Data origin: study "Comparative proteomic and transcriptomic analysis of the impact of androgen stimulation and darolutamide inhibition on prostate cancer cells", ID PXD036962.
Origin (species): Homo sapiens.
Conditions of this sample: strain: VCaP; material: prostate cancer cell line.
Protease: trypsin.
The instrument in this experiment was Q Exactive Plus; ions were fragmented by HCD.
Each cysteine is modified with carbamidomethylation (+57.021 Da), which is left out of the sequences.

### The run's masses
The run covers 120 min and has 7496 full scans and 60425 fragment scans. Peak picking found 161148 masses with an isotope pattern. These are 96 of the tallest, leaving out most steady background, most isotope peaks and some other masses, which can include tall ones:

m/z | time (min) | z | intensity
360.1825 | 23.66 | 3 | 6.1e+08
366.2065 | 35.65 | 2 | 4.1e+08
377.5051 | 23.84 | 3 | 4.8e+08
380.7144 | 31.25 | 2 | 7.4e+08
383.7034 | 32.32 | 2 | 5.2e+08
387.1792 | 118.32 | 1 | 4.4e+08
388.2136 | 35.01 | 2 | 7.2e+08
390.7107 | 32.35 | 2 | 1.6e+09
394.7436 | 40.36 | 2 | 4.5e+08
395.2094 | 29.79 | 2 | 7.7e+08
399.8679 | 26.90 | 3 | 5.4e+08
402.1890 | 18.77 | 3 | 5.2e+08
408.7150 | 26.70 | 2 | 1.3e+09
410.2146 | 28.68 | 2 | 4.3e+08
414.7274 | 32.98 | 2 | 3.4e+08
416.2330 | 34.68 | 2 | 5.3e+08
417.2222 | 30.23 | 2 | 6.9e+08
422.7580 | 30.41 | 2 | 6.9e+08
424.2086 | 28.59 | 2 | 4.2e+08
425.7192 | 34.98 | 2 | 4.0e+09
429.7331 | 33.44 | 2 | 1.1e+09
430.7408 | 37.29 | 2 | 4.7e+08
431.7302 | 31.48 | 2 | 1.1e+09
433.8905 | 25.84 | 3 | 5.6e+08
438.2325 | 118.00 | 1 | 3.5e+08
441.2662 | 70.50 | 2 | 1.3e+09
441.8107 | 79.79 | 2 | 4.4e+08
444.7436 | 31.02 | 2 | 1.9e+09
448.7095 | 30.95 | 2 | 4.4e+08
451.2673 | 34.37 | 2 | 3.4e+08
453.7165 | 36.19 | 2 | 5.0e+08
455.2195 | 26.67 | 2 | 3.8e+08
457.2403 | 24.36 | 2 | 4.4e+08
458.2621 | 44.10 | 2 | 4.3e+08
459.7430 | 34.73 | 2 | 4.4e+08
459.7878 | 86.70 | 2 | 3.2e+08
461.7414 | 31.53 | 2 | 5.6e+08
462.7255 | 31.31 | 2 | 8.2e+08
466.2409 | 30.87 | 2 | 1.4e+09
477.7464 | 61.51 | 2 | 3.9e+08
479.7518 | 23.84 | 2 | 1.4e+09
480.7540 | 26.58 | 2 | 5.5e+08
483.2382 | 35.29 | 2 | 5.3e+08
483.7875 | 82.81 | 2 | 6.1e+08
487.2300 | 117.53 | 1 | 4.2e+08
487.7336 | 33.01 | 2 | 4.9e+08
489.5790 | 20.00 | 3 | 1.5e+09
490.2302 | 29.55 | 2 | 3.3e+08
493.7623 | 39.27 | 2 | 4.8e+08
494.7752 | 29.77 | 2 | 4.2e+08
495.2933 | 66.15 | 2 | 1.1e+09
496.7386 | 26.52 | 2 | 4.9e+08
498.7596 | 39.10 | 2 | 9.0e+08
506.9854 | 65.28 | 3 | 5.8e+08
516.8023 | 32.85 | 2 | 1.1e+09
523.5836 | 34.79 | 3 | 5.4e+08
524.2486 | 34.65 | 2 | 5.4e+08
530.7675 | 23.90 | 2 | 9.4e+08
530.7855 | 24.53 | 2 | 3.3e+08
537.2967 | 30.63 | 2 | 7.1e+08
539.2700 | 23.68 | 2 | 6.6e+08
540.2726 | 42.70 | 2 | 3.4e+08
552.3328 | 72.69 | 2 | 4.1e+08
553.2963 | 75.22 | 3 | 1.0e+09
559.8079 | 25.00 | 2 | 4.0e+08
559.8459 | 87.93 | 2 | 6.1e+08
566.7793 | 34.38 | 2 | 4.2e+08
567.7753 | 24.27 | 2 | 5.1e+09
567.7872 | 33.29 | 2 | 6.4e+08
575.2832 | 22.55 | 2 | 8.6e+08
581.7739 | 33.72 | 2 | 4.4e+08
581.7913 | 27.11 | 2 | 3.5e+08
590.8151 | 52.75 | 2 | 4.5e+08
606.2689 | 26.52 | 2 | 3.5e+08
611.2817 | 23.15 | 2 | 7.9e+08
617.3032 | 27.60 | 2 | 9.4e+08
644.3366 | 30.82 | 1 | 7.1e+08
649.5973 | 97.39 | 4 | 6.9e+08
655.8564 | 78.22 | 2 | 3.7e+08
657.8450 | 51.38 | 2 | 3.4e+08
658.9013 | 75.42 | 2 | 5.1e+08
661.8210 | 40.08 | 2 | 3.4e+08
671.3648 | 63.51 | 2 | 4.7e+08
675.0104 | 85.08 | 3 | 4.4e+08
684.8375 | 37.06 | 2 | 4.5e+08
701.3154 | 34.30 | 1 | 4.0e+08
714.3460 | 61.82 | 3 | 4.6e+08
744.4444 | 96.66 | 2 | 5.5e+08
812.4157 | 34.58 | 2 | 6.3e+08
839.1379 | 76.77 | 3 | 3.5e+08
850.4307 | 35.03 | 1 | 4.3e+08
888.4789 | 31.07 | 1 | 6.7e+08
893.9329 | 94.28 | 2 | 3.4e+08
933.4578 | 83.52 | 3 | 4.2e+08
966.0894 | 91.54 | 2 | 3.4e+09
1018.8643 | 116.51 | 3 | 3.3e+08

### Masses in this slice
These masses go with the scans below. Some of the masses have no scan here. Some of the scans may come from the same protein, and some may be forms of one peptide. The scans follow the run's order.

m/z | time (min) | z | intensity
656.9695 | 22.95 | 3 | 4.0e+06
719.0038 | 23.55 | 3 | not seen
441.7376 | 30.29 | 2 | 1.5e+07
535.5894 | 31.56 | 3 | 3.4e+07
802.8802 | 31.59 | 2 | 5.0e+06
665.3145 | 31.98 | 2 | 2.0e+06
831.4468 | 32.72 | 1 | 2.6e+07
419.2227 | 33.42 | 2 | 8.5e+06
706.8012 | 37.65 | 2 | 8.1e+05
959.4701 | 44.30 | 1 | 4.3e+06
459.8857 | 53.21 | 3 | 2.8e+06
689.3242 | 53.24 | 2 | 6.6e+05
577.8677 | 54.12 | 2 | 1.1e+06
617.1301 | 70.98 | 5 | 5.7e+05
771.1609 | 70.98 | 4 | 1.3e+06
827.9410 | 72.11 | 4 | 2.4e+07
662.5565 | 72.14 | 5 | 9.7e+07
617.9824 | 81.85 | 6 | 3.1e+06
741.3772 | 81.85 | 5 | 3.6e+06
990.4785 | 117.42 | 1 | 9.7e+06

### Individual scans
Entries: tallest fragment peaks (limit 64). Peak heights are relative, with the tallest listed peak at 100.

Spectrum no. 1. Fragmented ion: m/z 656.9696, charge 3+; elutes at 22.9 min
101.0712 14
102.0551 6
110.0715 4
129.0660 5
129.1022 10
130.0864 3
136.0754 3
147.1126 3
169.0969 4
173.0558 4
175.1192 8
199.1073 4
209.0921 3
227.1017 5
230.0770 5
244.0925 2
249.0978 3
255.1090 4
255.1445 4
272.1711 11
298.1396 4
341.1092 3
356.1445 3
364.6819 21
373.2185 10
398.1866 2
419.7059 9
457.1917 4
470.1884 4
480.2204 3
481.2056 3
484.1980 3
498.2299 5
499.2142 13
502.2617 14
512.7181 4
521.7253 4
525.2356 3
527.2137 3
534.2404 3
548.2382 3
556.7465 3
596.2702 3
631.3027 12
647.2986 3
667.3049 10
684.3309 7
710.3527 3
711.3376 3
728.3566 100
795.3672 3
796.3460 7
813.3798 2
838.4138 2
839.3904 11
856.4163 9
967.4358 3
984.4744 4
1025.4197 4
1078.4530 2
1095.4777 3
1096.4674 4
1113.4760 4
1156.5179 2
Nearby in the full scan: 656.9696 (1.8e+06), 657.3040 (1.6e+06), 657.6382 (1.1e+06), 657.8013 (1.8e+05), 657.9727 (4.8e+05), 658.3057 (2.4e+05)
Leading candidate: QGSKDPAEGDGAQPEETPR
Match confidence: confident
Protein: Neutral alpha-glucosidase AB (GANAB, Q14697)
Marked peaks: a1 (101.0712); immonium E (102.0551); int(GA) (129.0660); int(PA) (169.0969); int(GD) (173.0558); y1 (175.1192); int(TP) (199.1073); int(PE-H2O) (209.0921); int(PE) (227.1017); int(GDG) (230.0770); int(DGA) (244.0925); b3-H2O (255.1090); y2-NH3 (255.1445); y2 (272.1711); int(PAE) (298.1396); int(PEE) (356.1445); y6^2+ (364.6819); y3 (373.2185); b8-H2O^2+ (398.1866); y7-H2O^2+ (419.7059); int(PEET) (457.1917); int(PAEGD) (470.1884); b5-H2O (498.2299); b5-NH3 (499.2142); y4 (502.2617); b11-H2O^2+ (512.7181); b11^2+ (521.7253); b12-H2O^2+ (548.2382); b6-NH3 (596.2702); y5 (631.3027); b7-NH3 (667.3049); b7 (684.3309); y6-H2O (710.3527); y6 (728.3566); b8-H2O (795.3672); b8-NH3 (796.3460); b8 (813.3798); y7-NH3 (839.3904); y7 (856.4163); y9 (984.4744); b11-NH3 (1025.4197); b12-H2O (1095.4777); b12 (1113.4760); y11 (1156.5179)

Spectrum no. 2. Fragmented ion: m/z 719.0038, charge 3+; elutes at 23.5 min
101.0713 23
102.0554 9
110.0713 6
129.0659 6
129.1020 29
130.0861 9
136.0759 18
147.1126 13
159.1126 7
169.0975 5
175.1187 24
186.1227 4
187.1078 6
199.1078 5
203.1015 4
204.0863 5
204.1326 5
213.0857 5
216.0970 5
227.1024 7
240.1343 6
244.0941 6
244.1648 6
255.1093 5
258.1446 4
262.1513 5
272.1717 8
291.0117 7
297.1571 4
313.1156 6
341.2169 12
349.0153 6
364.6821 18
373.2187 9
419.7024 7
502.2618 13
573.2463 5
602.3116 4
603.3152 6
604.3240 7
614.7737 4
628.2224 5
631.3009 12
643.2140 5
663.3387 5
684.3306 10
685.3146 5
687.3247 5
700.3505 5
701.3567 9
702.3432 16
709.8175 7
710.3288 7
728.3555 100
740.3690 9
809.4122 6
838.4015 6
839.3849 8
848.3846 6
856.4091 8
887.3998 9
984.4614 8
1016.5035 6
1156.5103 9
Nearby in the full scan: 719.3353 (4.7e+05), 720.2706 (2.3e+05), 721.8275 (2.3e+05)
Relative to scan 1, the neutral mass is about 186.10 Da heavier. Shared peaks include that scan's y3, y4, y5, y6, y6^2+, y7, y9 and y11. Moved by the same mass, divided by the ion's charge: scan 1's b11^2+ to 614.7737 (b13^2+ here).
Leading candidate: VSQGSKDPAEGDGAQPEETPR
Match confidence: confident
Protein: Neutral alpha-glucosidase AB (GANAB, Q14697)
Marked peaks: immonium Q (101.0713); immonium E (102.0554); int(GA) (129.0659); a2 (159.1126); b2-H2O (169.0975); y1 (175.1187); b2 (187.1078); int(TP) (199.1078); int(DP) (213.0857); int(SQ) (216.0970); int(PE) (227.1024); int(DGA) (244.0941); y2 (272.1717); b3-H2O (297.1571); y6^2+ (364.6821); y3 (373.2187); y7-H2O^2+ (419.7024); y4 (502.2618); b13^2+ (614.7737); y5 (631.3009); b7-H2O (684.3306); b7-NH3 (685.3146); b7 (702.3432); y6 (728.3555); y7-H2O (838.4015); y7-NH3 (839.3849); y7 (856.4091); y9 (984.4614); y11 (1156.5103)

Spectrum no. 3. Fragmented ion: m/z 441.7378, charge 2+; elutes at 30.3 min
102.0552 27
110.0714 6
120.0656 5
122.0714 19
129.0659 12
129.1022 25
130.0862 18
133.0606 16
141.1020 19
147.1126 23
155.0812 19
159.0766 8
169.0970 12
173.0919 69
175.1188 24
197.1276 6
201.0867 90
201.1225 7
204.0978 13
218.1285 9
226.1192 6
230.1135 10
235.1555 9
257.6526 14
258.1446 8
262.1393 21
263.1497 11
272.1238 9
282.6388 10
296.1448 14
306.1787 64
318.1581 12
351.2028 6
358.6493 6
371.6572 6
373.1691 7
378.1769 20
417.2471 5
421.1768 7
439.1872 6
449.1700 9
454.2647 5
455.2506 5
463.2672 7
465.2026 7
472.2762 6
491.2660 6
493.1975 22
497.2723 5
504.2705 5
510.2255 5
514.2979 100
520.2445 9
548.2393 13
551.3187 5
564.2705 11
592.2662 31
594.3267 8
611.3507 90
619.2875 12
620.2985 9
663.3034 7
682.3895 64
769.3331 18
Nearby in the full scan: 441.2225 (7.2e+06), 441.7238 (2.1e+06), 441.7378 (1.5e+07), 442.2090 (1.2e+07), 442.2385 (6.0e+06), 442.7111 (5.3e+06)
Leading candidate: AEAPPLER
Match confidence: confident
Protein: Interferon-inducible double-stranded RNA-dependent protein kinase activator A (PRKRA, O75569)
Marked peaks: immonium E (102.0552); int(AP-CO) (141.1020); int(AP) (169.0970); a2 (173.0919); y1 (175.1188); b2 (201.0867); y4^2+ (257.6526); b3 (272.1238); y5^2+ (306.1787); y3 (417.2471); y4-NH3 (497.2723); y4 (514.2979); y5-NH3 (594.3267); y5 (611.3507); y6 (682.3895)

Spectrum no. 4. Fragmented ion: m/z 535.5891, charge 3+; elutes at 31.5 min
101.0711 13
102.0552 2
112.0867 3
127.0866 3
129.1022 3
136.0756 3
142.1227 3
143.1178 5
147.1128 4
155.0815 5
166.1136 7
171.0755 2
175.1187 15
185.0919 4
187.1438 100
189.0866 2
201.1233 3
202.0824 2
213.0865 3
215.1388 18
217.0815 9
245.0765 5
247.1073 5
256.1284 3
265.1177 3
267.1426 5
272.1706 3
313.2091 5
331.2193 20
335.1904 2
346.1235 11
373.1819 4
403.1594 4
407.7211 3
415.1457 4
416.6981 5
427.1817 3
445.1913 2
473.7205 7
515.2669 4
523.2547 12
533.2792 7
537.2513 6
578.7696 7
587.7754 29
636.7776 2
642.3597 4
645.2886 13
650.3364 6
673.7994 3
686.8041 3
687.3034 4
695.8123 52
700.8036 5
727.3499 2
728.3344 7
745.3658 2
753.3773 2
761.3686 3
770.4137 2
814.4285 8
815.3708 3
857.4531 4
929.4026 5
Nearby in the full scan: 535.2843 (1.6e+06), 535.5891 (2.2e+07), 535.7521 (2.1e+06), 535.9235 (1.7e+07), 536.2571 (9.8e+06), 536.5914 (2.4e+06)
Leading candidate: TLTDEVNSPDSDRR
Match confidence: confident
Protein: SWI/SNF complex subunit SMARCC2 (SMARCC2, Q8TAQ2)
Marked peaks: immonium E (102.0552); immonium R-NH3 (112.0867); y2^2+ (166.1136); y1 (175.1187); int(SP) (185.0919); a2 (187.1438); int(TD-CO) (189.0866); int(NS) (202.0824); int(PD) (213.0865); b2 (215.1388); int(TD) (217.0815); int(DE) (245.0765); y4^2+ (267.1426); y2-H2O (313.2091); y2 (331.2193); int(TDE) (346.1235); y6^2+ (373.1819); int(PDSD) (415.1457); y7^2+ (416.6981); int(TDEV) (445.1913); y8^2+ (473.7205); y4-H2O (515.2669); y9^2+ (523.2547); y4 (533.2792); y10-H2O^2+ (578.7696); y10^2+ (587.7754); y11-NH3^2+ (636.7776); y11^2+ (645.2886); y12-H2O^2+ (686.8041); y12-NH3^2+ (687.3034); y12^2+ (695.8123); y6-H2O (727.3499); y6-NH3 (728.3344); y7-NH3 (815.3708); y8-NH3 (929.4026)

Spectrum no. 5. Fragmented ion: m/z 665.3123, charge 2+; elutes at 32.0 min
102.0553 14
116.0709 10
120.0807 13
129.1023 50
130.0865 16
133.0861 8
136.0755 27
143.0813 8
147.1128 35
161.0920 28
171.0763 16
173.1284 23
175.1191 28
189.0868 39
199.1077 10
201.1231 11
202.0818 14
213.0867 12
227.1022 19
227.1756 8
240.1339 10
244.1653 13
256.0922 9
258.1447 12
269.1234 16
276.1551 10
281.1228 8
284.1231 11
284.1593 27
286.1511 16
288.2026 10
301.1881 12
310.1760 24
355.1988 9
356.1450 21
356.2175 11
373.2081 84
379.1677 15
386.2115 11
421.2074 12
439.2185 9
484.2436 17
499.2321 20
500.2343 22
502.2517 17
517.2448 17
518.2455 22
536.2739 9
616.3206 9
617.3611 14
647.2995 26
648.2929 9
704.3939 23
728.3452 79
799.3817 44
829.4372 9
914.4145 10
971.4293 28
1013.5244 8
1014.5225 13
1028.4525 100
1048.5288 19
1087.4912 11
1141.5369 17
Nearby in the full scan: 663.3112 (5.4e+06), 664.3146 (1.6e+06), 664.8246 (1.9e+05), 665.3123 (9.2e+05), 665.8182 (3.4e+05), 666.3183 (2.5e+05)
Leading candidate: TSLGGDAPEEPEK
Match confidence: confident
Protein: Multiple C2 and transmembrane domain-containing protein 2 (MCTP2, Q6DN12)
Marked peaks: immonium E (102.0553); y1-H2O (129.1023); y1-NH3 (130.0865); y1 (147.1128); a2 (161.0920); b2-H2O (171.0763); int(SL-CO) (173.1284); b2 (189.0868); int(PE-CO) (199.1077); int(SL) (201.1231); int(PE) (227.1022); y2-H2O (258.1447); y2 (276.1551); int(DAP) (284.1231); b3-H2O (284.1593); y3-H2O (355.1988); int(PEE) (356.1450); y3 (373.2081); y4-H2O (484.2436); y4 (502.2517); y6 (728.3452); y7 (799.3817); y8 (914.4145); y9 (971.4293); y10 (1028.4525); y11 (1141.5369)

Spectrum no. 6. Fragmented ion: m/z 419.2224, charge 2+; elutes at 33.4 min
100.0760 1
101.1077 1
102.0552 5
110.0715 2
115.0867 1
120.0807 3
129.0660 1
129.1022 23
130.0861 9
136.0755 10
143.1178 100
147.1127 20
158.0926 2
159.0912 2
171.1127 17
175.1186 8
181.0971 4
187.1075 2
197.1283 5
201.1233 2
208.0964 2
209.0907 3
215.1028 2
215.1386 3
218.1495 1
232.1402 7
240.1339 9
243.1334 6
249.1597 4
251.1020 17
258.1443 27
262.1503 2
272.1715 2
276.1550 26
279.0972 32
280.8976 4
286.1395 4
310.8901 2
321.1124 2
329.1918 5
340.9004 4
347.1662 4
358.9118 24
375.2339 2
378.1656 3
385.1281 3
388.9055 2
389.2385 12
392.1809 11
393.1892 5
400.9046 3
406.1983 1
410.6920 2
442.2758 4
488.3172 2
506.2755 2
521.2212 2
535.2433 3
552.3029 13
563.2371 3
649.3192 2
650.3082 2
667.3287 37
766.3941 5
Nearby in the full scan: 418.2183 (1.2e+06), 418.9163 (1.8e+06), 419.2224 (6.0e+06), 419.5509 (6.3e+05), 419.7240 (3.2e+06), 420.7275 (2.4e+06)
Leading candidate: AVDYIEK
Match confidence: confident
Protein: Superkiller complex protein 3 (SKIC3, Q6PGP7)
Marked peaks: immonium K (101.1077); immonium E (102.0552); y1-H2O (129.1022); y1-NH3 (130.0861); immonium Y (136.0755); a2 (143.1178); y1 (147.1127); b2 (171.1127); int(VD-CO) (187.1075); int(VD) (215.1028); int(IE-CO) (215.1386); int(IE) (243.1334); int(DY-CO) (251.1020); a3 (258.1443); y2 (276.1550); int(DY) (279.0972); b3 (286.1395); int(VDY) (378.1656); y3 (389.2385); int(DYI) (392.1809); int(YIE) (406.1983); int(DYIE) (521.2212); y4 (552.3029); y5-H2O (649.3192); y5-NH3 (650.3082); y5 (667.3287); y6 (766.3941)

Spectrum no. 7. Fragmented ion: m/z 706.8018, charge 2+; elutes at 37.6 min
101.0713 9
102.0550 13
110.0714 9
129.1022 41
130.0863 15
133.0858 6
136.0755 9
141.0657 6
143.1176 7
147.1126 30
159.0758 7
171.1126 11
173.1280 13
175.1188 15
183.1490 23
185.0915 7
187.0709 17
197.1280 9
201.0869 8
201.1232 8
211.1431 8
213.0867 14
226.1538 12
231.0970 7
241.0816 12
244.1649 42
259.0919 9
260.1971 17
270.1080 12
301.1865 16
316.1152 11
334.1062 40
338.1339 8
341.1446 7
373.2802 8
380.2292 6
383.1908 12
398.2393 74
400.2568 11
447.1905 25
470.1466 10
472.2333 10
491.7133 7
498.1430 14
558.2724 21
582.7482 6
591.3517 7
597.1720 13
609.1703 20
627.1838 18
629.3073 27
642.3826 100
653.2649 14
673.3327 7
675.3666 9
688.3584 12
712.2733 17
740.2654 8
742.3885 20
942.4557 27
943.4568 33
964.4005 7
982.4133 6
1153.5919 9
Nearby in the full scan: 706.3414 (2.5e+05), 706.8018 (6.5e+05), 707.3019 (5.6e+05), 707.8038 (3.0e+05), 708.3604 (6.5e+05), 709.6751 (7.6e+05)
Leading candidate: ADEASELACPTPK plus an aluminium ion in place of three protons (+23.958 Da), site not determined
Match confidence: fairly confident
Protein: Fatty acid synthase (FASN, P49327)
Marked peaks: immonium E (102.0550); y1-H2O (129.1022); y1-NH3 (130.0863); y1 (147.1126); a2 (159.0758); b2 (187.0709); y2-H2O (226.1538); y2 (244.1649); a5 (470.1466); b5 (498.1430); b6-H2O (609.1703); b6 (627.1838); y6 (673.3327); a7 (712.2733); b7 (740.2654)

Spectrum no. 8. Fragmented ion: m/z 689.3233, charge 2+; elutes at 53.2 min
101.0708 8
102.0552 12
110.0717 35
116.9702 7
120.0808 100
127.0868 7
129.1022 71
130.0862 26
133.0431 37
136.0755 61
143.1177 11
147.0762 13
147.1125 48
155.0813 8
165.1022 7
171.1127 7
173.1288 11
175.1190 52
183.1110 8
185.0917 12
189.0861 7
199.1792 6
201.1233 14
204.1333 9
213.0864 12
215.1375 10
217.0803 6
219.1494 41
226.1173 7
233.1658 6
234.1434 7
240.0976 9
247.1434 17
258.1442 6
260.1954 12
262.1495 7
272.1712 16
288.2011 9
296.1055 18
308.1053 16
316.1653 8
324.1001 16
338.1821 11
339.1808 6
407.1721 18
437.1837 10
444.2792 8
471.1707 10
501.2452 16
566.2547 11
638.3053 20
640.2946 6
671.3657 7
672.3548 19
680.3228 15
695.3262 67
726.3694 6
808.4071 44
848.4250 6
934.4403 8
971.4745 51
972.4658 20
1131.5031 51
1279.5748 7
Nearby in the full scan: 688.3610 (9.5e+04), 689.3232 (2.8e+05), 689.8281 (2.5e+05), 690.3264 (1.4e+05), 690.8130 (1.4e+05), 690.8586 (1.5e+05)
Leading candidate: VFCYLGHYYR
Match confidence: confident
Protein: Superkiller complex protein 3 (SKIC3, Q6PGP7)
Marked peaks: immonium H (110.0717); immonium F (120.0808); immonium C(cam) (133.0431); immonium Y (136.0755); int(LG-CO) (143.1177); int(LG) (171.1127); y1 (175.1190); a2 (219.1494); b2 (247.1434); int(CY-CO) (296.1055); int(FC) (308.1053); int(CY) (324.1001); y2 (338.1821); b3 (407.1721); int(CYL) (437.1837); int(FCY) (471.1707); y3 (501.2452); y8^2+ (566.2547); y4 (638.3053); precursor-H2O^2+ (680.3228); y5 (695.3262); y6 (808.4071); y7 (971.4745); y8 (1131.5031)

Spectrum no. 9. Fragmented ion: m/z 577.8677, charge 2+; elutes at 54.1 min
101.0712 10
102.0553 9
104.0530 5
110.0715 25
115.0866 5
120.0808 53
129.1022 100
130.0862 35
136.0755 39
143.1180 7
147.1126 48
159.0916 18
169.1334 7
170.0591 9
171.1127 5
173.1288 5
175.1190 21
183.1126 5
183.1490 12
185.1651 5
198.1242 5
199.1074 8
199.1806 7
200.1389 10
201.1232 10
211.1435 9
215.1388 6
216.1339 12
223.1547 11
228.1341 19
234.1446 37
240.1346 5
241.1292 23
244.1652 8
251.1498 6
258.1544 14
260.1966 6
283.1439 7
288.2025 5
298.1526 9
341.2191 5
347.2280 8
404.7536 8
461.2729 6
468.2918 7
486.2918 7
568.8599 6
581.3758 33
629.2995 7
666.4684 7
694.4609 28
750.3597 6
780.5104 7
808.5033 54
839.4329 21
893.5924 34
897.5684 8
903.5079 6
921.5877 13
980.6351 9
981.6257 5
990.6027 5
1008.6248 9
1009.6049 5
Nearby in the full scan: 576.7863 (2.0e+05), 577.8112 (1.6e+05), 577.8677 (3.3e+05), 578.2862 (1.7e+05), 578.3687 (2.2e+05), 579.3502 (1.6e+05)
Leading candidate: TRPLLINLSK
Match confidence: confident
Protein: Multiple C2 and transmembrane domain-containing protein 2 (MCTP2, Q6DN12)
Marked peaks: y1-H2O (129.1022); y1-NH3 (130.0862); y1 (147.1126); y2-H2O (216.1339); y2 (234.1446); b2-NH3 (241.1292); b2 (258.1544); int(LIN) (341.2191); y3 (347.2280); b7^2+ (404.7536); y4 (461.2729); b4 (468.2918); precursor-H2O^2+ (568.8599); b5 (581.3758); a6 (666.4684); b6 (694.4609); a7 (780.5104); b7 (808.5033); a8 (893.5924); y8 (897.5684); b8 (921.5877); b9-H2O (990.6027); b9 (1008.6248)

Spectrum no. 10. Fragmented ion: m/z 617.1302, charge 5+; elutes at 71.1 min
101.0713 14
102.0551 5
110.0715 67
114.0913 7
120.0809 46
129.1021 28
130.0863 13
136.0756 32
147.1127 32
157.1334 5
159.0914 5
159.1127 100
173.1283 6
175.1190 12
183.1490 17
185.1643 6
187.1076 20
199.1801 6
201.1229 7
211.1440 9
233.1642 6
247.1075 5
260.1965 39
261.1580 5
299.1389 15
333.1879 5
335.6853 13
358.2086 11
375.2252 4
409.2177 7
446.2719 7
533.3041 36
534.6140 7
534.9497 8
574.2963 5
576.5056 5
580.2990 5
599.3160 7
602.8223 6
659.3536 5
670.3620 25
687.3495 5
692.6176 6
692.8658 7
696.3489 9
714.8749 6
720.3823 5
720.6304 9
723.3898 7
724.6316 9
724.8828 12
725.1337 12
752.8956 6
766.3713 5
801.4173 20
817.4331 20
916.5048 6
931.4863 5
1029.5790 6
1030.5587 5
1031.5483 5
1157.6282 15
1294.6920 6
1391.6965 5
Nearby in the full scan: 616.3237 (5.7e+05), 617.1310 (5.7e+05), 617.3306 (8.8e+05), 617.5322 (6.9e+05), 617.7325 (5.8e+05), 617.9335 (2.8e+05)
Leading candidate: SVQSSERPLFLVHPIEGSTTVFHSLASR
Match confidence: fairly confident
Protein: Fatty acid synthase (FASN, P49327)
Marked peaks: immonium Q (101.0713); immonium E (102.0551); immonium H (110.0715); immonium F (120.0809); a2 (159.1127); int(TV-CO) (173.1283); y1 (175.1190); int(PL-CO) (183.1490); b2 (187.1076); int(TV) (201.1229); int(PL) (211.1440); int(LF-CO) (233.1642); int(LF) (261.1580); y3 (333.1879); y6^2+ (335.6853); y7^2+ (409.2177); y4 (446.2719); y5 (533.3041); y15^3+ (534.6140); y15^3+ iso1 (534.9497); y16^3+ (580.2990); y6 (670.3620); y13-H2O^2+ (687.3495); y13^2+ (696.3489); y14^2+ (752.8956); y15^2+ (801.4173); y7 (817.4331); y8 (916.5048); y13 (1391.6965)

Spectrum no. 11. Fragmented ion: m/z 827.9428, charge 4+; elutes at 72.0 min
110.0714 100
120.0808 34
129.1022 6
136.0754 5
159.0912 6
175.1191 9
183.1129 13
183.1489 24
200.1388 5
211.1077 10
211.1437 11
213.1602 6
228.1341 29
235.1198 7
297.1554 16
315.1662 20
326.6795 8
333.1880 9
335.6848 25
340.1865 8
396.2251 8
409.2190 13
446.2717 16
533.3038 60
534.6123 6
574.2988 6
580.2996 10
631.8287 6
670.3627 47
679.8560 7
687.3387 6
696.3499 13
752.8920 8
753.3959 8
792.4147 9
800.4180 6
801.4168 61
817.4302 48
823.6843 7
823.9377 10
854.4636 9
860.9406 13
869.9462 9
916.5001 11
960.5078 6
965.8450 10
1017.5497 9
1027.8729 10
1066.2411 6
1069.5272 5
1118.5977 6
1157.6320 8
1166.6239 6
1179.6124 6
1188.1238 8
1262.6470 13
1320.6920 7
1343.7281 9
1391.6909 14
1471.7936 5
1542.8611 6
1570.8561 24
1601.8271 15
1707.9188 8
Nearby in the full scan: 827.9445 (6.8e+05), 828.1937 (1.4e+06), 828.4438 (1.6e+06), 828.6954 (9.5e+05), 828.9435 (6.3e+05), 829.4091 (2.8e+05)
Relative to scan 10, this peptide measures about 227.13 Da heavier. Shared peaks include scan 10's y7^2+, y8, y13, y13^2+, y14^2+, y15^2+, y15^3+ and y16^3+.
Leading candidate: LNSVQSSERPLFLVHPIEGSTTVFHSLASR
Match confidence: confident
Protein: Fatty acid synthase (FASN, P49327)
Marked peaks: immonium H (110.0714); immonium F (120.0808); y1 (175.1191); int(PL-CO) (183.1489); a2 (200.1388); b2-NH3 (211.1077); int(PL) (211.1437); int(LV) (213.1602); b2 (228.1341); int(HP) (235.1198); b3-H2O (297.1554); b3 (315.1662); y6-H2O^2+ (326.6795); y3 (333.1880); y6^2+ (335.6848); int(PIE) (340.1865); b4-H2O (396.2251); y7^2+ (409.2190); y4 (446.2717); y5 (533.3038); y15^3+ (534.6123); y16^3+ (580.2996); y12^2+ (631.8287); y6 (670.3627); b12^2+ (679.8560); y13-H2O^2+ (687.3387); y13^2+ (696.3499); y14^2+ (752.8920); y14^2+ iso1 (753.3959); y15-H2O^2+ (792.4147); y15^2+ (801.4168); y7 (817.4302); precursor-NH3^4+ (823.6843); precursor-NH3^4+ iso1 (823.9377); b15^2+ (854.4636); y16-H2O^2+ (860.9406); y16^2+ (869.9462); y8 (916.5001); y26^3+ (965.8450); y9 (1017.5497); y28^3+ (1027.8729); y10 (1118.5977); b22-H2O^2+ (1188.1238); y12 (1262.6470); y13 (1391.6909); b13 (1471.7936); a14 (1542.8611); b14 (1570.8561); y15 (1601.8271); b15 (1707.9188)

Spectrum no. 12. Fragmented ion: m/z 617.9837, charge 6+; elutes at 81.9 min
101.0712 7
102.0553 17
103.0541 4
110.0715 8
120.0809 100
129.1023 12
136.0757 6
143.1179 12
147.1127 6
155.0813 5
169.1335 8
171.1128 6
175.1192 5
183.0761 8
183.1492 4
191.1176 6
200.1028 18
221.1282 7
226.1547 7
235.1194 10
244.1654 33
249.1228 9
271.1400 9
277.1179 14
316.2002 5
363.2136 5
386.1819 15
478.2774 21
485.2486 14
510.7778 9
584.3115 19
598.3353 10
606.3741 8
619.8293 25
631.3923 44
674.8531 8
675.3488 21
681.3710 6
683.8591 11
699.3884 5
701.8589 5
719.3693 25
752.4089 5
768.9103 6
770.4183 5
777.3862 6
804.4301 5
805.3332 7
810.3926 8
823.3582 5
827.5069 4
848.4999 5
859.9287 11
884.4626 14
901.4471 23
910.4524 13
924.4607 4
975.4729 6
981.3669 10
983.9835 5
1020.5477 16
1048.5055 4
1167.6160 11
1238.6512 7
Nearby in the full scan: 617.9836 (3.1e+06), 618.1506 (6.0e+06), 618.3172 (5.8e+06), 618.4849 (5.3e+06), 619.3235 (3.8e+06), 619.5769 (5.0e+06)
Leading candidate: FTHVLTAGGIGPTHDDVTFEAVAQAFGDELKPHPK
Match confidence: confident
Protein: FAD synthase (FLAD1, Q8NFF5)
Marked peaks: immonium Q (101.0712); immonium E (102.0553); immonium H (110.0715); immonium F (120.0809); y1-H2O (129.1023); int(GI-CO) (143.1179); y1 (147.1127); int(GP) (155.0813); int(GI) (171.1128); y3^2+ (191.1176); int(AQ) (200.1028); a2 (221.1282); y2-H2O (226.1547); int(PH) (235.1194); y2 (244.1654); b2 (249.1228); int(AQA) (271.1400); int(FE) (277.1179); y3-H2O (363.2136); b3 (386.1819); y4 (478.2774); b4 (485.2486); y9^2+ (510.7778); y10^2+ (584.3115); b5 (598.3353); y5 (606.3741); y11^2+ (619.8293); y12-H2O^2+ (674.8531); y12-NH3^2+ (675.3488); b6-H2O (681.3710); y12^2+ (683.8591); b6 (699.3884); b7-H2O (752.4089); y14^2+ (768.9103); b7 (770.4183); y15^2+ (804.4301); b16^2+ (810.3926); y7 (848.4999); b17^2+ (859.9287); b9 (884.4626); b18-H2O^2+ (901.4471); b18^2+ (910.4524); b19^2+ (983.9835); y9 (1020.5477); b20^2+ (1048.5055); y10 (1167.6160); y11 (1238.6512)

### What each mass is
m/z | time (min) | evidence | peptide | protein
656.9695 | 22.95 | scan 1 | QGSKDPAEGDGAQPEETPR | GANAB
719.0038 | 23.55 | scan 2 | VSQGSKDPAEGDGAQPEETPR | GANAB
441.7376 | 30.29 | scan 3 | AEAPPLER | PRKRA
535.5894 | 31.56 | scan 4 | TLTDEVNSPDSDRR | SMARCC2
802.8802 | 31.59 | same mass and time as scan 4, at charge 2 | TLTDEVNSPDSDRR | SMARCC2
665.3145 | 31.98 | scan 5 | TSLGGDAPEEPEK | MCTP2
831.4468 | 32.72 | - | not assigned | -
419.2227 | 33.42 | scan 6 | AVDYIEK | SKIC3
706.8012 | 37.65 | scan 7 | ADEASELACPTPK + an aluminium ion in place of three protons (+23.958 Da) (site open) | FASN
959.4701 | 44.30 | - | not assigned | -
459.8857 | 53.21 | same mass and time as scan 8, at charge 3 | VFCYLGHYYR | SKIC3
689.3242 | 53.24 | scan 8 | VFCYLGHYYR | SKIC3
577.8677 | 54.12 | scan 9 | TRPLLINLSK | MCTP2
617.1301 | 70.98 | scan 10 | SVQSSERPLFLVHPIEGSTTVFHSLASR | FASN
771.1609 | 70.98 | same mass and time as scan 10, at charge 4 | SVQSSERPLFLVHPIEGSTTVFHSLASR | FASN
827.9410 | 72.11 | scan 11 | LNSVQSSERPLFLVHPIEGSTTVFHSLASR | FASN
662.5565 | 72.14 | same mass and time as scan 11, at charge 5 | LNSVQSSERPLFLVHPIEGSTTVFHSLASR | FASN
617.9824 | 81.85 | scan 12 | FTHVLTAGGIGPTHDDVTFEAVAQAFGDELKPHPK | FLAD1
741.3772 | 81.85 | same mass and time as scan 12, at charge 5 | FTHVLTAGGIGPTHDDVTFEAVAQAFGDELKPHPK | FLAD1
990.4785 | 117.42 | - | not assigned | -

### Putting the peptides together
- Scans 1 and 2: 2 peptides of Neutral alpha-glucosidase AB (GANAB, Q14697). These scans cover residues 186-206 of its 944 residues.
- Scans 5 and 9: 2 peptides of Multiple C2 and transmembrane domain-containing protein 2 (MCTP2, Q6DN12). These scans cover residues 16-25 and 144-156 of its 878 residues.
- Scans 6 and 8: 2 peptides of Superkiller complex protein 3 (SKIC3, Q6PGP7). These scans cover residues 495-504 and 692-698 of its 1564 residues.
- Scans 7, 10 and 11: 3 peptides of Fatty acid synthase (FASN, P49327). These scans cover residues 2194-2206 and 2234-2263 of its 2511 residues.